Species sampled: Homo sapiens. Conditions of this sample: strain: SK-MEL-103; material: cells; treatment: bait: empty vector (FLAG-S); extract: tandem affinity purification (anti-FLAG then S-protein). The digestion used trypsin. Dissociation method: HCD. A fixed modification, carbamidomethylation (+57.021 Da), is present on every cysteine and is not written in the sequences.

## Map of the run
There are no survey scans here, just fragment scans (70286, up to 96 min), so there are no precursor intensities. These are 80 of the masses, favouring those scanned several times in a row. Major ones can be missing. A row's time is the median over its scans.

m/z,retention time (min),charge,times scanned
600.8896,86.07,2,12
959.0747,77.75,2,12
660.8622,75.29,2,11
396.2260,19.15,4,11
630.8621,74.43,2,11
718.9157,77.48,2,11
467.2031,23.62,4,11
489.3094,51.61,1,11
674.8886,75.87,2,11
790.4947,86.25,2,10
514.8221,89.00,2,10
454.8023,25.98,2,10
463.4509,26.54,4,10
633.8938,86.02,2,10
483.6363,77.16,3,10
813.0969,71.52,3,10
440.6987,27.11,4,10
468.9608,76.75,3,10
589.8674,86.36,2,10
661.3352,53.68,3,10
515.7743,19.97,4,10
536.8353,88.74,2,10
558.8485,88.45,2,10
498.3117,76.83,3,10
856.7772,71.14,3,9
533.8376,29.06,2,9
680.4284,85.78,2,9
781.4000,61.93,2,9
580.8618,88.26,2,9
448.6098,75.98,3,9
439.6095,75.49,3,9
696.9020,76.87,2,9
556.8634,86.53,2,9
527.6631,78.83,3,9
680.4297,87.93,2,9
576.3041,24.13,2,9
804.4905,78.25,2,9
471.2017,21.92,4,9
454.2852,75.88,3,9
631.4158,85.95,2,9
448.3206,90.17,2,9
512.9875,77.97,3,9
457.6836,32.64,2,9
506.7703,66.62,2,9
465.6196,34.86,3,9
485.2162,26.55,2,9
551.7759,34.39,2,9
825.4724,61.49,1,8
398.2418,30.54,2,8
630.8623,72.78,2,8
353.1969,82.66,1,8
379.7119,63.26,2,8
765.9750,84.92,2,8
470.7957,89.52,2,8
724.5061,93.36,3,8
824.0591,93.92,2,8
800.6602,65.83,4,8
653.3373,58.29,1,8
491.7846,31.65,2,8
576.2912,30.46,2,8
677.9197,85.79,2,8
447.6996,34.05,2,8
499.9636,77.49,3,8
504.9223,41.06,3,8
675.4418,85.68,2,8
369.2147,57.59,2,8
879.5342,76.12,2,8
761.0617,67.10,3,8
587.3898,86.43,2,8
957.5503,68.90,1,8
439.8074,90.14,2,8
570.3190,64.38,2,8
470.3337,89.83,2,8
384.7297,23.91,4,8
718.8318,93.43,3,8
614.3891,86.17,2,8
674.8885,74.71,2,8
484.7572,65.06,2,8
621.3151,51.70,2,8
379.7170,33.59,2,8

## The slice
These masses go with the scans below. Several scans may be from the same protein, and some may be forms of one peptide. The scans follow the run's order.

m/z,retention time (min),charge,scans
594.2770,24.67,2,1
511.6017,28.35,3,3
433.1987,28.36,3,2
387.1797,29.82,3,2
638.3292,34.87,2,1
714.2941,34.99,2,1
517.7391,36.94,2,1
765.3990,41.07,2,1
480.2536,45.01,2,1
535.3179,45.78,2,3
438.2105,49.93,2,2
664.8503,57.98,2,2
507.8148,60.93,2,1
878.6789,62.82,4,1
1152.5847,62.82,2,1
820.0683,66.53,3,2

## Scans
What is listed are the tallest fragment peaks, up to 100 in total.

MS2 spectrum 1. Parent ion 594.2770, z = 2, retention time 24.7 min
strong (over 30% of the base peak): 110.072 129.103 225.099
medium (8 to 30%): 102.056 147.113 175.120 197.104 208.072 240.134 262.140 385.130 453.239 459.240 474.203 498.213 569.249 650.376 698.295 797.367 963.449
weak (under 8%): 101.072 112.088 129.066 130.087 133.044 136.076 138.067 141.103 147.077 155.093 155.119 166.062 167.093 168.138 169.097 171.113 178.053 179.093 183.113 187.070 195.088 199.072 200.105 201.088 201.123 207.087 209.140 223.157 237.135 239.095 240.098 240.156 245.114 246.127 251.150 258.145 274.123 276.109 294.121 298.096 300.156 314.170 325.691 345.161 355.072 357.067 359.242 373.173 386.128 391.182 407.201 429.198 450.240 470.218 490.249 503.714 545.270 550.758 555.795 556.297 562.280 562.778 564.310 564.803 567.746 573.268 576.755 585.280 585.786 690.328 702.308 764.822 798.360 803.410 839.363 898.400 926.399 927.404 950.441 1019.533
Sequences that fit:
1. SHCIAEVEKD	0.99
Annotation:
262.140  y2 +KD
391.182  y3 +E
490.249  y4 +V
690.328  y6 +AE
803.410  y7 +I
963.449  y8 +C
550.758  y9++ +H
225.099  b2 +SH
385.130  b3 +C
498.213  b4 +I
569.249  b5 +A
698.295  b6 +E
797.367  b7 +V
926.399  b8 +E
245.114  y2-NH3
373.173  y3-H2O
207.087  b2-H2O
197.104  a2
470.218  a4
300.156  int AEV
314.170  int IAE
345.161  int CIA
429.198  int AEVE
474.203  int CIAE
102.056  Imm-E
110.072  Imm-H
133.044  Imm-C(cam)
927.404  b8 13C

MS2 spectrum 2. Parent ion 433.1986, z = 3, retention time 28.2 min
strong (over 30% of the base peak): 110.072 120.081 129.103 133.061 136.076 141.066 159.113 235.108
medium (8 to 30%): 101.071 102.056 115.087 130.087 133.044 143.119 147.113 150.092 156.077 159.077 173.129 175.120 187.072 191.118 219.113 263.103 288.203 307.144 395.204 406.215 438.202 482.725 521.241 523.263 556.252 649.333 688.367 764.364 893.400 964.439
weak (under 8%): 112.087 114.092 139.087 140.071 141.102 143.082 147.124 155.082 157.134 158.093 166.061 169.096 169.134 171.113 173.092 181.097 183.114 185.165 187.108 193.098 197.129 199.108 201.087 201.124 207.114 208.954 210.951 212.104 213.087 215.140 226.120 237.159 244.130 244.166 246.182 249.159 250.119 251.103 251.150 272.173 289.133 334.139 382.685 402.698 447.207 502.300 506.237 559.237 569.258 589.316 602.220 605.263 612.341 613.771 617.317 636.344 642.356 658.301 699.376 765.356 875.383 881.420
Sequences that fit:
1. ADFAEDKDVCK	0.99
Annotation:
147.113  y1 +K
307.144  y2 +C
406.215  y3 +V
521.241  y4 +D
649.333  y5 +K
764.364  y6 +D
382.685  y6++
893.400  y7 +E
447.207  y7++
964.439  y8 +A
482.725  y8++
556.252  y9++ +F
613.771  y10++ +D
187.072  b2 +AD
334.139  b3 +F
129.103  y1-H2O
130.087  y1-NH3
289.133  y2-H2O
438.202  y7-H2O++
605.263  y10-NH3++
159.077  a2
102.056  Imm-E
120.081  Imm-F
133.044  Imm-C(cam)

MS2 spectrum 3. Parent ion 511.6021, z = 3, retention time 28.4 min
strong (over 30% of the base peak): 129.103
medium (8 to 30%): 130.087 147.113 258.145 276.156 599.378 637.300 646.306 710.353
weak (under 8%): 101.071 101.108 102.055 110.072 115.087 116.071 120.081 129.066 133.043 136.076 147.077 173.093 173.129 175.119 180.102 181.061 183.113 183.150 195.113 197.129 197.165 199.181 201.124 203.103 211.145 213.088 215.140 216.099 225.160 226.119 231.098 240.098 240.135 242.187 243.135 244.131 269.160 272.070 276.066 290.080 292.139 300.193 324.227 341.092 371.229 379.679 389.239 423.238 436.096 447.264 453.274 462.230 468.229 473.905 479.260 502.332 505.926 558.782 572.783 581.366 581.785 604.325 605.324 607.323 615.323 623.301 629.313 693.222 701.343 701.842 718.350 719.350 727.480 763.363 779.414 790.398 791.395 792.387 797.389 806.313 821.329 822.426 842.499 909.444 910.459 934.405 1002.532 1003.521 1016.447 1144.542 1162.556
Sequences that fit:
1. LKECCDKPLLEK	0.99
Annotation:
147.113  y1 +K
276.156  y2 +E
389.239  y3 +L
599.378  y5 +PL
300.193  y5++
727.480  y6 +K
842.499  y7 +D
1002.532  y8 +C
1162.556  y9 +C
581.785  y9++
646.306  y10++ +E
710.353  y11++ +K
473.905  y11+++
242.187  b2 +LK
371.229  b3 +E
806.313  b6 +CCD
934.405  b7 +K
1144.542  b9 +PL
572.783  b9++
629.313  b10++ +L
129.103  y1-H2O
130.087  y1-NH3
258.145  y2-H2O
581.366  y5-H2O
637.300  y10-H2O++
701.343  y11-H2O++
701.842  y11-NH3++
225.160  b2-NH3
505.926  parent-NH3+++
324.227  int PLL
436.096  int CCD
453.274  int PLLE
101.108  Imm-K
102.055  Imm-E
133.043  Imm-C(cam)

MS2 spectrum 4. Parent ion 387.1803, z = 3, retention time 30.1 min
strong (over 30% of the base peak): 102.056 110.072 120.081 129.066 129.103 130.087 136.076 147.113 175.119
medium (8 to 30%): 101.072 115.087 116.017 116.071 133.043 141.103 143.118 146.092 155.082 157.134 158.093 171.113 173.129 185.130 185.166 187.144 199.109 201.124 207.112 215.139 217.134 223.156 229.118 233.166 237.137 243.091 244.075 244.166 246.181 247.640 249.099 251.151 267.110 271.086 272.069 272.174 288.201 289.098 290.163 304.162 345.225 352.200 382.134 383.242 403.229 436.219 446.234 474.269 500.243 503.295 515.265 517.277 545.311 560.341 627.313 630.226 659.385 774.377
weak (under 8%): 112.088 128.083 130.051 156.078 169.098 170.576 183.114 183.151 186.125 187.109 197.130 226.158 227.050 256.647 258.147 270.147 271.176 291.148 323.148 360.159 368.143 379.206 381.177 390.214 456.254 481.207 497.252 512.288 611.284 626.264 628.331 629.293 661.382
Sequences that fit:
1. QCPFDEHVK	0.99
Annotation:
147.113  y1 +K
246.181  y2 +V
383.242  y3 +H
512.288  y4 +E
256.647  y4++
627.313  y5 +D
774.377  y6 +F
436.219  y7++ +P
291.148  y7+++
289.098  b2 +QC
129.103  y1-H2O
130.087  y1-NH3
247.640  y4-H2O++
271.086  b2-H2O
272.069  b2-NH3
368.143  b3-H2O
630.226  b5-H2O
101.072  a1
381.177  parent-H2O+++
360.159  int PFD
382.134  int DEH
481.207  int DEHV
626.264  int PFDEH
102.056  Imm-E
110.072  Imm-H
120.081  Imm-F
133.043  Imm-C(cam)

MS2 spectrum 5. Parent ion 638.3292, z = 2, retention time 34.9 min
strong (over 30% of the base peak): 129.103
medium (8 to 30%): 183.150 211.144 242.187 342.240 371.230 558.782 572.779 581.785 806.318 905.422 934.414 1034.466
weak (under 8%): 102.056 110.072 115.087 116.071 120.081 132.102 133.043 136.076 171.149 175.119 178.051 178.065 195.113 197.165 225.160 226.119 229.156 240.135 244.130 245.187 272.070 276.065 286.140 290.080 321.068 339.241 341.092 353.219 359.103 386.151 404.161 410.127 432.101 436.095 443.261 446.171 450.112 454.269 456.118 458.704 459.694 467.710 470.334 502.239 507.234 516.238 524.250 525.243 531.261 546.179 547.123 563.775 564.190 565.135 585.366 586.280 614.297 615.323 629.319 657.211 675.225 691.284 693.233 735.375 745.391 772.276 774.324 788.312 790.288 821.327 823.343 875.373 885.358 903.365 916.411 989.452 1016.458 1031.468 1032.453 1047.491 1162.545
Relative to scan 3, the neutral mass is about 257.14 Da lighter. The peaks in common include scan 3's b2, b3, b6, b7 and b9++. Moved by the same mass: that scan's y3 to 132.102 (y1 here), y5 to 342.240 (y3 here), y6 to 470.334 (y4 here), y7 to 585.366 (y5 here), y8 to 745.391 (y6 here).
Sequences that fit:
1. LKECCDKPLL	0.99
Annotation:
132.102  y1 +L
245.187  y2 +L
342.240  y3 +P
470.334  y4 +K
585.366  y5 +D
745.391  y6 +C
905.422  y7 +C
1034.466  y8 +E
581.785  y9++ +K
242.187  b2 +LK
371.230  b3 +E
531.261  b4 +C
806.318  b6 +CD
934.414  b7 +K
467.710  b7++
1031.468  b8 +P
516.238  b8++
572.779  b9++ +L
1016.458  y8-H2O
225.160  b2-NH3
353.219  b3-H2O
788.312  b6-H2O
916.411  b7-H2O
458.704  b7-H2O++
507.234  b8-H2O++
563.775  b9-H2O++
629.319  parent-H2O++
339.241  int KPL
404.161  int CDK
432.101  int ECC-H2O
436.095  int CCD
450.112  int ECC
454.269  int DKPL
564.190  int CCDK
565.135  int ECCD
102.056  Imm-E
133.043  Imm-C(cam)

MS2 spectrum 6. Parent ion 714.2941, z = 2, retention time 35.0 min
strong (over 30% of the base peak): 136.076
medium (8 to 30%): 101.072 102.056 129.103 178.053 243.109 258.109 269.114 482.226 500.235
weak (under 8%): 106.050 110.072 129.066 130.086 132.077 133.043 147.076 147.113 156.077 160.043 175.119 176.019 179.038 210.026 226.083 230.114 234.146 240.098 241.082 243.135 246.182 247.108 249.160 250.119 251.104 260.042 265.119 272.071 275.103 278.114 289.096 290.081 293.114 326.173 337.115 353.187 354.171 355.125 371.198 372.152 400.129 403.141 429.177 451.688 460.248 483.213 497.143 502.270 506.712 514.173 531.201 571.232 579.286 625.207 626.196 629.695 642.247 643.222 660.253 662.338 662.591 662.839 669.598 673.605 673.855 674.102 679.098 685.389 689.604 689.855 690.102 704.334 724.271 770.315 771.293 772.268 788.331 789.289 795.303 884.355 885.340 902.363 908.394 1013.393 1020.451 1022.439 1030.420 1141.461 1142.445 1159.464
Sequences that fit:
1. QEIECQNQEYS	0.99
Annotation:
106.050  y1 +S
269.114  y2 +Y
258.109  b2 +QE
371.198  b3 +I
500.235  b4 +E
660.253  b5 +C
788.331  b6 +Q
902.363  b7 +N
1030.420  b8 +Q
1159.464  b9 +E
251.104  y2-H2O
240.098  b2-H2O
241.082  b2-NH3
353.187  b3-H2O
354.171  b3-NH3
482.226  b4-H2O
483.213  b4-NH3
642.247  b5-H2O
770.315  b6-H2O
771.293  b6-NH3
884.355  b7-H2O
885.340  b7-NH3
1013.393  b8-NH3
1141.461  b9-H2O
1142.445  b9-NH3
101.072  a1
230.114  a2
243.109  int QN
243.135  int EI
265.119  int EY-CO
272.071  int EC-H2O
275.103  int EY-H2O
289.096  int CQ
290.081  int EC
293.114  int EY
372.152  int NQE
403.141  int CQN
531.201  int CQNQ
102.056  Imm-E
133.043  Imm-C(cam)
136.076  Imm-Y

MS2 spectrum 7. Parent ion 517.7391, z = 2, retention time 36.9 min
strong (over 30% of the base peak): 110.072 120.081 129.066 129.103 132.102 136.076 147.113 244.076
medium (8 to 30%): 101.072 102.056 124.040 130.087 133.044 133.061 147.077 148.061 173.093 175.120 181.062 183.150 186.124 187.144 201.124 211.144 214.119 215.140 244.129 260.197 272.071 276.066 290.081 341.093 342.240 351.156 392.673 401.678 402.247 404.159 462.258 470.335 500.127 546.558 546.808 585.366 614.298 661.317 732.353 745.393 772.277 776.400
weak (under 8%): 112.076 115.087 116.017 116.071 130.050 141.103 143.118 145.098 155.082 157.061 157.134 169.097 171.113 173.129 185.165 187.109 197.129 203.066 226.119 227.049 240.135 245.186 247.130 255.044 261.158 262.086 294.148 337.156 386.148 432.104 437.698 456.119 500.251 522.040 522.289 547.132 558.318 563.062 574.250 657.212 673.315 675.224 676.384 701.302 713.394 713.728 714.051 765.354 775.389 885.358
Relative to scan 5, this peptide measures about 241.18 Da lighter. The peaks in common include that scan's y1, y2, y3, y4, y5 and y6. Shifted by that mass: that scan's b4 to 290.081 (b2 here).
Sequences that fit:
1. ECCDKPLL	0.99
Annotation:
132.102  y1 +L
245.186  y2 +L
342.240  y3 +P
470.335  y4 +K
585.366  y5 +D
745.393  y6 +C
290.081  b2 +EC
272.071  b2-H2O
432.104  b3-H2O
547.132  b4-H2O
675.224  b5-H2O
772.277  b6-H2O
885.358  b7-H2O
102.056  a1
262.086  a2
133.044  Imm-C(cam)

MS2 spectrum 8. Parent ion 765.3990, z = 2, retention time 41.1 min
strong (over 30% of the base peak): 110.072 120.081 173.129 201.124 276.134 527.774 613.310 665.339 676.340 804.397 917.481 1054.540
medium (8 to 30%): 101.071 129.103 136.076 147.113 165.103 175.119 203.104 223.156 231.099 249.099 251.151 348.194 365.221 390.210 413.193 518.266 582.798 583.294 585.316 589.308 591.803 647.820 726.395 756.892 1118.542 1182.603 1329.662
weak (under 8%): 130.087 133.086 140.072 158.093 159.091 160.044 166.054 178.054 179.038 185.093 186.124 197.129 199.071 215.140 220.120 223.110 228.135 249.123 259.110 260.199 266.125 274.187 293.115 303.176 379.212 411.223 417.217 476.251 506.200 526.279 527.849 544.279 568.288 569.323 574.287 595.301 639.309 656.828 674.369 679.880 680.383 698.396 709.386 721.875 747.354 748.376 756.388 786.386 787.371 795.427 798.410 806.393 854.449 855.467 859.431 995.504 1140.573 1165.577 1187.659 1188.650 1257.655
Sequences that fit:
1. SIFQHIQSAQSQR	0.99
Annotation:
175.119  y1 +R
303.176  y2 +Q
390.210  y3 +S
518.266  y4 +Q
589.308  y5 +A
676.340  y6 +S
804.397  y7 +Q
917.481  y8 +I
1054.540  y9 +H
527.774  y9++
1182.603  y10 +Q
591.803  y10++
1329.662  y11 +F
665.339  y11++
721.875  y12++ +I
201.124  b2 +SI
348.194  b3 +F
476.251  b4 +Q
613.310  b5 +H
726.395  b6 +I
854.449  b7 +Q
1140.573  b10 +SAQ
158.093  y1-NH3
786.386  y7-H2O
787.371  y7-NH3
1165.577  y10-NH3
582.798  y10-H2O++
583.294  y10-NH3++
656.828  y11-NH3++
595.301  b5-H2O
995.504  b9-NH3
173.129  a2
585.316  a5
698.396  a6
756.388  parent-H2O++
223.156  int HI-CO
251.151  int HI
266.125  int QH
276.134  int FQ
379.212  int QHI
413.193  int FQH
526.279  int IFQH
101.071  Imm-Q
110.072  Imm-H
120.081  Imm-F

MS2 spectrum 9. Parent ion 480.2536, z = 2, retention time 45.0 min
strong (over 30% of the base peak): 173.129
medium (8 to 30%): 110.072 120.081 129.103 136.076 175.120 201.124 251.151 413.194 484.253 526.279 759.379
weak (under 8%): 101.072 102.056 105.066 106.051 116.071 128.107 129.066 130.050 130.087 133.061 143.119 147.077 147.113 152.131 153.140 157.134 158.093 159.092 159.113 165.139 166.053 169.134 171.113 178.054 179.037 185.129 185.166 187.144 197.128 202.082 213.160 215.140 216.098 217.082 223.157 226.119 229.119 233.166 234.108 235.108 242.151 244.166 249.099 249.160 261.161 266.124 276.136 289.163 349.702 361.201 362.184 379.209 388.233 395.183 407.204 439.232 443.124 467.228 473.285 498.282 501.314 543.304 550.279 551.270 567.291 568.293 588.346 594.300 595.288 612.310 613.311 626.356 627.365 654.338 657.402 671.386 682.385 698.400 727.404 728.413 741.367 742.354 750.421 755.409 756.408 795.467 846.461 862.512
Against scan 8, the neutral mass is about 570.29 Da lighter. The peaks in common include that scan's b2 and b5. Shifted by that mass: that scan's y6 to 106.051 (y1 here), y7 to 234.108 (y2 here), y9 to 484.253 (y4 here), y10 to 612.310 (y5 here), y11 to 759.379 (y6 here).
Sequences that fit:
1. SIFQHIQS	0.99
Annotation:
106.051  y1 +S
234.108  y2 +Q
484.253  y4 +HI
612.310  y5 +Q
759.379  y6 +F
201.124  b2 +SI
613.311  b5 +FQH
216.098  y2-H2O
217.082  y2-NH3
467.228  y4-NH3
594.300  y5-H2O
741.367  y6-H2O
742.354  y6-NH3
173.129  a2
379.209  int QHI
413.194  int FQH
526.279  int IFQH
101.072  Imm-Q
110.072  Imm-H
120.081  Imm-F

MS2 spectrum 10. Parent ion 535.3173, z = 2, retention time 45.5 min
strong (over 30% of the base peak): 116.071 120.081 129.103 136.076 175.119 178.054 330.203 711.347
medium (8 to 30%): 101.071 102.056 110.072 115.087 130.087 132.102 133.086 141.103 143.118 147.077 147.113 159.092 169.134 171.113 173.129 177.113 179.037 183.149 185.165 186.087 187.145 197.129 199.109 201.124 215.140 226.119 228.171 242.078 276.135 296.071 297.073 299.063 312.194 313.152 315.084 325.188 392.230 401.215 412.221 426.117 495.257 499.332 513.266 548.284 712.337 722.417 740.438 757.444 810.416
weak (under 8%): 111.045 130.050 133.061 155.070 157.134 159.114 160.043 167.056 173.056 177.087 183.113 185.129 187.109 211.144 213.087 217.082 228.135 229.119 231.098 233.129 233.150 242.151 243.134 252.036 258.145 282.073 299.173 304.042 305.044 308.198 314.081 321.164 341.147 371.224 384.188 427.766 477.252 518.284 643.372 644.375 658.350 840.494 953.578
Sequences that fit:
1. KVPQVSTPTL	0.75
Annotation:
132.102  y1 +L
233.150  y2 +T
330.203  y3 +P
518.284  y5 +ST
228.171  b2 +KV
740.438  b7
215.140  y2-H2O
312.194  y3-H2O
211.144  b2-NH3
308.198  b3-NH3
722.417  b7-H2O
101.071  Imm-Q

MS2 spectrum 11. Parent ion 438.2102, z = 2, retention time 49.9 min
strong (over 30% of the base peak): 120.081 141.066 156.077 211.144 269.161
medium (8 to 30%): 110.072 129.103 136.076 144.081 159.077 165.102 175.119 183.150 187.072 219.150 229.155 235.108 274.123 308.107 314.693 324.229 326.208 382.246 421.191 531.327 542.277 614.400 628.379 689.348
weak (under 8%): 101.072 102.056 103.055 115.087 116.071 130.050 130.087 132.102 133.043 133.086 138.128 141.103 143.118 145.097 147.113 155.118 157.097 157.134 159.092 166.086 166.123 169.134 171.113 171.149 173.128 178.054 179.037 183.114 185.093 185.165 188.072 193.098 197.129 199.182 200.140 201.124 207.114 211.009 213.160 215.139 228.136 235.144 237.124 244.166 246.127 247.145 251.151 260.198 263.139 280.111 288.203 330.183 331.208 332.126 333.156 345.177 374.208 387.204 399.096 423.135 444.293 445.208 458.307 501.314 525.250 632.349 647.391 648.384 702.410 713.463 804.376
Sequences that fit:
1. ADFCIIH	0.99
Annotation:
156.077  y1 +H
269.161  y2 +I
382.246  y3 +I
542.277  y4 +C
689.348  y5 +F
345.177  y5++
804.376  y6 +D
187.072  b2 +AD
251.151  y2-H2O
159.077  a2
387.204  int CII
421.191  int FCI
423.135  int DFC
110.072  Imm-H
120.081  Imm-F
133.043  Imm-C(cam)

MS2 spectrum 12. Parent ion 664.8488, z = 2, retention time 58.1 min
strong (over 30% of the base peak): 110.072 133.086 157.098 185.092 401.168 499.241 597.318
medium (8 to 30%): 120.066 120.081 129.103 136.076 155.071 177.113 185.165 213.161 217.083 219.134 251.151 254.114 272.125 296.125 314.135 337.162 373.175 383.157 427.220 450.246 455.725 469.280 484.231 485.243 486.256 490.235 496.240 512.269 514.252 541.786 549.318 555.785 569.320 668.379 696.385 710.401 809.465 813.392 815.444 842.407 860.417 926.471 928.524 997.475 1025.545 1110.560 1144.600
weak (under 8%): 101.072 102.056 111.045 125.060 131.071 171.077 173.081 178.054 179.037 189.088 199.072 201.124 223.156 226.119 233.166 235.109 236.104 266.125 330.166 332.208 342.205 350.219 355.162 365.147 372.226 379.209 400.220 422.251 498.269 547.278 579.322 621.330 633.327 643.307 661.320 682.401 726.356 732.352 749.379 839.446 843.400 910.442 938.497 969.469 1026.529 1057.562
Sequences that fit:
1. SPSELFAQHIVT	0.99
Annotation:
120.066  y1 +T
219.134  y2 +V
469.280  y4 +HI
668.379  y6 +AQ
815.444  y7 +F
928.524  y8 +L
1057.562  y9 +E
1144.600  y10 +S
621.330  y11++ +P
185.092  b2 +SP
272.125  b3 +S
401.168  b4 +E
514.252  b5 +L
661.320  b6 +F
732.352  b7 +A
860.417  b8 +Q
997.475  b9 +H
499.241  b9++
1110.560  b10 +I
555.785  b10++
102.056  y1-H2O
201.124  y2-H2O
579.322  y5-H2O
254.114  b3-H2O
383.157  b4-H2O
496.240  b5-H2O
643.307  b6-H2O
842.407  b8-H2O
843.400  b8-NH3
490.235  b9-H2O++
157.098  a2
373.175  a4
486.256  a5
633.327  a6
185.165  int IV-CO
189.088  int SE-CO
199.072  int SE-H2O
213.161  int IV
217.083  int SE
223.156  int HI-CO
251.151  int HI
266.125  int QH
296.125  int PSE-H2O
314.135  int PSE
330.166  int SEL
337.162  int AQH
350.219  int HIV
379.209  int QHI
427.220  int PSEL
450.246  int AQHI
484.231  int FAQH
101.072  Imm-Q
110.072  Imm-H
120.081  Imm-F

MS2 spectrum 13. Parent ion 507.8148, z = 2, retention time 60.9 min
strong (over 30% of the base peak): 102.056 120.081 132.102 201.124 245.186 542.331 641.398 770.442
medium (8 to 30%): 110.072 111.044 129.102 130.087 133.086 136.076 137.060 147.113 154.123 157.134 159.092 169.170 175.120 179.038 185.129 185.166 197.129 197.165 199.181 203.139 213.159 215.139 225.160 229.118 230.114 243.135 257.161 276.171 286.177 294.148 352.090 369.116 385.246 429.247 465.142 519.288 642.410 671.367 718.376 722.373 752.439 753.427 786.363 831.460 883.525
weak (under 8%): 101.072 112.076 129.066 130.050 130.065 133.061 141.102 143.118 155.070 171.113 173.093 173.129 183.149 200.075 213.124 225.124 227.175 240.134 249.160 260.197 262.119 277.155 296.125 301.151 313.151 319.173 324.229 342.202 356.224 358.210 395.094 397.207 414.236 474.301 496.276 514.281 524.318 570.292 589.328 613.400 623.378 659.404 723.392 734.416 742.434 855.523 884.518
Sequences that fit:
1. KQTALVELL	0.99
Annotation:
132.102  y1 +L
245.186  y2 +L
257.161  b2 +KQ
358.210  b3 +T
429.247  b4 +A
542.331  b5 +L
641.398  b6 +V
770.442  b7 +E
883.525  b8 +L
227.175  y2-H2O
240.134  b2-NH3
524.318  b5-H2O
752.439  b7-H2O
286.177  int TAL
301.151  int QTA
342.202  int LVE
385.246  int TALV
414.236  int QTAL
101.072  Imm-Q
102.056  Imm-E

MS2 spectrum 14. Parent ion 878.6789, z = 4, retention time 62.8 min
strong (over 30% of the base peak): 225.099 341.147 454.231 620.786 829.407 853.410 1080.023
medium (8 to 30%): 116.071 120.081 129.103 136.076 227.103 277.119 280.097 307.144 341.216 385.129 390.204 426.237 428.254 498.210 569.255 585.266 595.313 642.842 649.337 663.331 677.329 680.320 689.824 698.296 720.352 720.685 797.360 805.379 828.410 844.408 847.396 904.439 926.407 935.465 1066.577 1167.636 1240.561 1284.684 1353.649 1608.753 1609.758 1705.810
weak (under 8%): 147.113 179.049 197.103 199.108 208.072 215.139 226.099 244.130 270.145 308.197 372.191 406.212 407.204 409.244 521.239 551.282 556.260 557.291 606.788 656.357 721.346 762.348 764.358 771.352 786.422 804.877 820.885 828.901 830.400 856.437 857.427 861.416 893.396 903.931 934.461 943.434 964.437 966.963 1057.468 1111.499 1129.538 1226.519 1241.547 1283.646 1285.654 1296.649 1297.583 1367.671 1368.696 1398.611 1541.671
Relative to scan 2, the neutral mass is about 2214.11 Da heavier. The peaks in common include scan 2's y2, y3, y4, y5, y6, y7, y8 and y9++.
Sequences that fit:
1. SHCIAEVEKDAIPENLPPLTADFAEDKDVCK	0.99
Annotation:
147.113  y1 +K
307.144  y2 +C
406.212  y3 +V
521.239  y4 +D
649.337  y5 +K
764.358  y6 +D
893.396  y7 +E
964.437  y8 +A
1111.499  y9 +F
556.260  y9++
1226.519  y10 +D
1297.583  y11 +A
1398.611  y12 +T
1608.753  y14 +PL
804.877  y14++
1705.810  y15 +P
853.410  y15++
966.963  y17++ +NL
1080.023  y19++ +PE
720.352  y19+++
225.099  b2 +SH
385.129  b3 +C
498.210  b4 +I
569.255  b5 +A
698.296  b6 +E
797.360  b7 +V
926.407  b8 +E
585.266  b10++ +KD
1240.561  b11 +A
620.786  b11++
1353.649  b12 +I
677.329  b12++
847.396  b15++ +PEN
903.931  b16++ +L
129.103  y1-H2O
844.408  y15-H2O++
197.103  a2
199.108  int PE-CO
215.139  int LT
227.103  int PE
244.130  int KD
308.197  int LPP
341.147  int PEN
409.244  int PPLT
428.254  int KDAI
454.231  int IPEN
551.282  int PENLP
595.313  int PPLTAD
120.081  Imm-F
720.685  y19+++ 13C
805.379  y14++ 13C
904.439  b16++ 13C
1609.758  y14 13C

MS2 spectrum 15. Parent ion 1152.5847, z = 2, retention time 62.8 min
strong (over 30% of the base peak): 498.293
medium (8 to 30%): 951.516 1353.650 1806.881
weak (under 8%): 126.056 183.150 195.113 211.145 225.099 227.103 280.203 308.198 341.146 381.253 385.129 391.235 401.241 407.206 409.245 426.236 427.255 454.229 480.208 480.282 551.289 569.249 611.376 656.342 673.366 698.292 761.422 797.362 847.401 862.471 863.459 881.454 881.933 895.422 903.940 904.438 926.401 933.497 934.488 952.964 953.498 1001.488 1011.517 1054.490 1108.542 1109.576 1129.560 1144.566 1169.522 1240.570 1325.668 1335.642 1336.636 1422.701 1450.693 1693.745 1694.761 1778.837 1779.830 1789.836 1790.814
Relative to scan 1, this peptide measures about 1116.62 Da heavier. The peaks in common include scan 1's b2, b3, b5, b6, b7 and b8.
Sequences that fit:
1. SHCIAEVEKDAIPENLPPLTA	0.99
Annotation:
401.241  y4
498.293  y5 +P
611.376  y6 +L
951.516  y9 +PEN
225.099  b2 +SH
385.129  b3 +C
569.249  b5 +IA
698.292  b6 +E
797.362  b7 +V
926.401  b8 +E
1054.490  b9 +K
1169.522  b10 +D
1240.570  b11 +A
1353.650  b12 +I
1450.693  b13 +P
847.401  b15++ +EN
1806.881  b16 +L
903.940  b16++
480.282  y5-H2O
933.497  y9-H2O
934.488  y9-NH3
480.208  b4-H2O
1335.642  b12-H2O
1336.636  b12-NH3
1789.836  b16-NH3
895.422  b16-NH3++
1422.701  a13
183.150  int IP-CO
195.113  int PP
211.145  int IP
227.103  int PE
308.198  int LPP
341.146  int PEN
409.245  int PPLT
454.229  int IPEN
904.438  b16++ 13C

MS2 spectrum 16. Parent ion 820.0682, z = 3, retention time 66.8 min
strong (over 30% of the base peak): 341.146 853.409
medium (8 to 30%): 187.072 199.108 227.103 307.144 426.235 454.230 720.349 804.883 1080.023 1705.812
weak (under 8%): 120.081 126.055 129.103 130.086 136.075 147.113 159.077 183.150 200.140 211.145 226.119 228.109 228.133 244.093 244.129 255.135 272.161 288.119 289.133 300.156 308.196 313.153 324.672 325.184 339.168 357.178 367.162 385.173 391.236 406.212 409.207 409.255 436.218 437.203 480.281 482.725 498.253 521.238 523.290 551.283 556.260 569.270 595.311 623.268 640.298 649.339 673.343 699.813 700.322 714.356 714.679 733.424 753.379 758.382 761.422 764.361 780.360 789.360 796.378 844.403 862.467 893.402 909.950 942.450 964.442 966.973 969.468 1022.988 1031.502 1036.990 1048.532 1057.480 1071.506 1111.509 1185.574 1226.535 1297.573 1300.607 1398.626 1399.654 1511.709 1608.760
Compared with scan 14, the neutral mass is about 1053.50 Da lighter. Shared peaks include that scan's y12, y14, y14++, y15, y15++, y17++, y19++ and y19+++.
Sequences that fit:
1. DAIPENLPPLTADFAEDKDVCK	0.99
Annotation:
147.113  y1 +K
307.144  y2 +C
406.212  y3 +V
521.238  y4 +D
649.339  y5 +K
764.361  y6 +D
893.402  y7 +E
964.442  y8 +A
482.725  y8++
1111.509  y9 +F
556.260  y9++
1226.535  y10 +D
1297.573  y11 +A
1398.626  y12 +T
699.813  y12++
1511.709  y13 +L
1608.760  y14 +P
804.883  y14++
1705.812  y15 +P
853.409  y15++
909.950  y16++ +L
966.973  y17++ +N
1031.502  y18++ +E
1080.023  y19++ +P
720.349  y19+++
187.072  b2 +DA
300.156  b3 +I
640.298  b6 +PEN
753.379  b7 +L
129.103  y1-H2O
130.086  y1-NH3
289.133  y2-H2O
796.378  y14-NH3++
844.403  y15-H2O++
1022.988  y18-NH3++
1071.506  y19-NH3++
623.268  b6-NH3
159.077  a2
272.161  a3
183.150  int IP-CO
199.108  int PE-CO
200.140  int NL-CO
211.145  int IP
227.103  int PE
228.133  int NL
244.093  int EN
244.129  int DK
288.119  int TAD
308.196  int LPP
339.168  int ENL-H2O
341.146  int PEN
357.178  int ENL
454.230  int IPEN
480.281  int PPLTA
498.253  int PLTAD
551.283  int PENLP
595.311  int PPLTAD
120.081  Imm-F
228.109  int PE 13C

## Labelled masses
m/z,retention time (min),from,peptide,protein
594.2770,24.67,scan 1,SHCIAEVEKD,"ALB of Bos taurus, a contaminant"
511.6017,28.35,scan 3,LKECCDKPLLEK,"ALB of Bos taurus, a contaminant"
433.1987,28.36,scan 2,ADFAEDKDVCK,"ALB of Bos taurus, a contaminant"
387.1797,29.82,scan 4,QCPFDEHVK,"ALB of Bos taurus, a contaminant"
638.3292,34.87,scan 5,LKECCDKPLL,"ALB of Bos taurus, a contaminant"
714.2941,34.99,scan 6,QEIECQNQEYS,"KRT9 (or a close relative), a contaminant"
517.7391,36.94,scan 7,ECCDKPLL,"ALB of Bos taurus, a contaminant"
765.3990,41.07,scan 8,SIFQHIQSAQSQR,THRAP3
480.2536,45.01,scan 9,SIFQHIQS,THRAP3
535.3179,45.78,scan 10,KVPQVSTPTL (uncertain),"ALB of Bos taurus, a contaminant, if the peptide is right"
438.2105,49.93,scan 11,ADFCIIH,MYH9 (or a close relative)
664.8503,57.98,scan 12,SPSELFAQHIVT,THRAP3
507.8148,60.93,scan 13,KQTALVELL,"ALB of Bos taurus, a contaminant"
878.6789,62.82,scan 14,SHCIAEVEKDAIPENLPPLTADFAEDKDVCK,"ALB of Bos taurus, a contaminant"
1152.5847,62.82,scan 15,SHCIAEVEKDAIPENLPPLTA,"ALB of Bos taurus, a contaminant"
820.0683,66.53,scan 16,DAIPENLPPLTADFAEDKDVCK,"ALB of Bos taurus, a contaminant"

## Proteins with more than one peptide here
- Scans 1, 2, 3, 4, 5, 7, 13, 14, 15 and 16: 10 peptides of Albumin (ALB, P02769, Bos taurus), a common contaminant. These scans cover residues 57-65, 298-340 and 548-556 of its 607 residues. Scan 10 may belong here too.
- Scans 8, 9 and 12: 3 peptides of Thyroid hormone receptor-associated protein 3 (THRAP3, Q9Y2W1). These scans cover residues 609-633 of its 955 residues.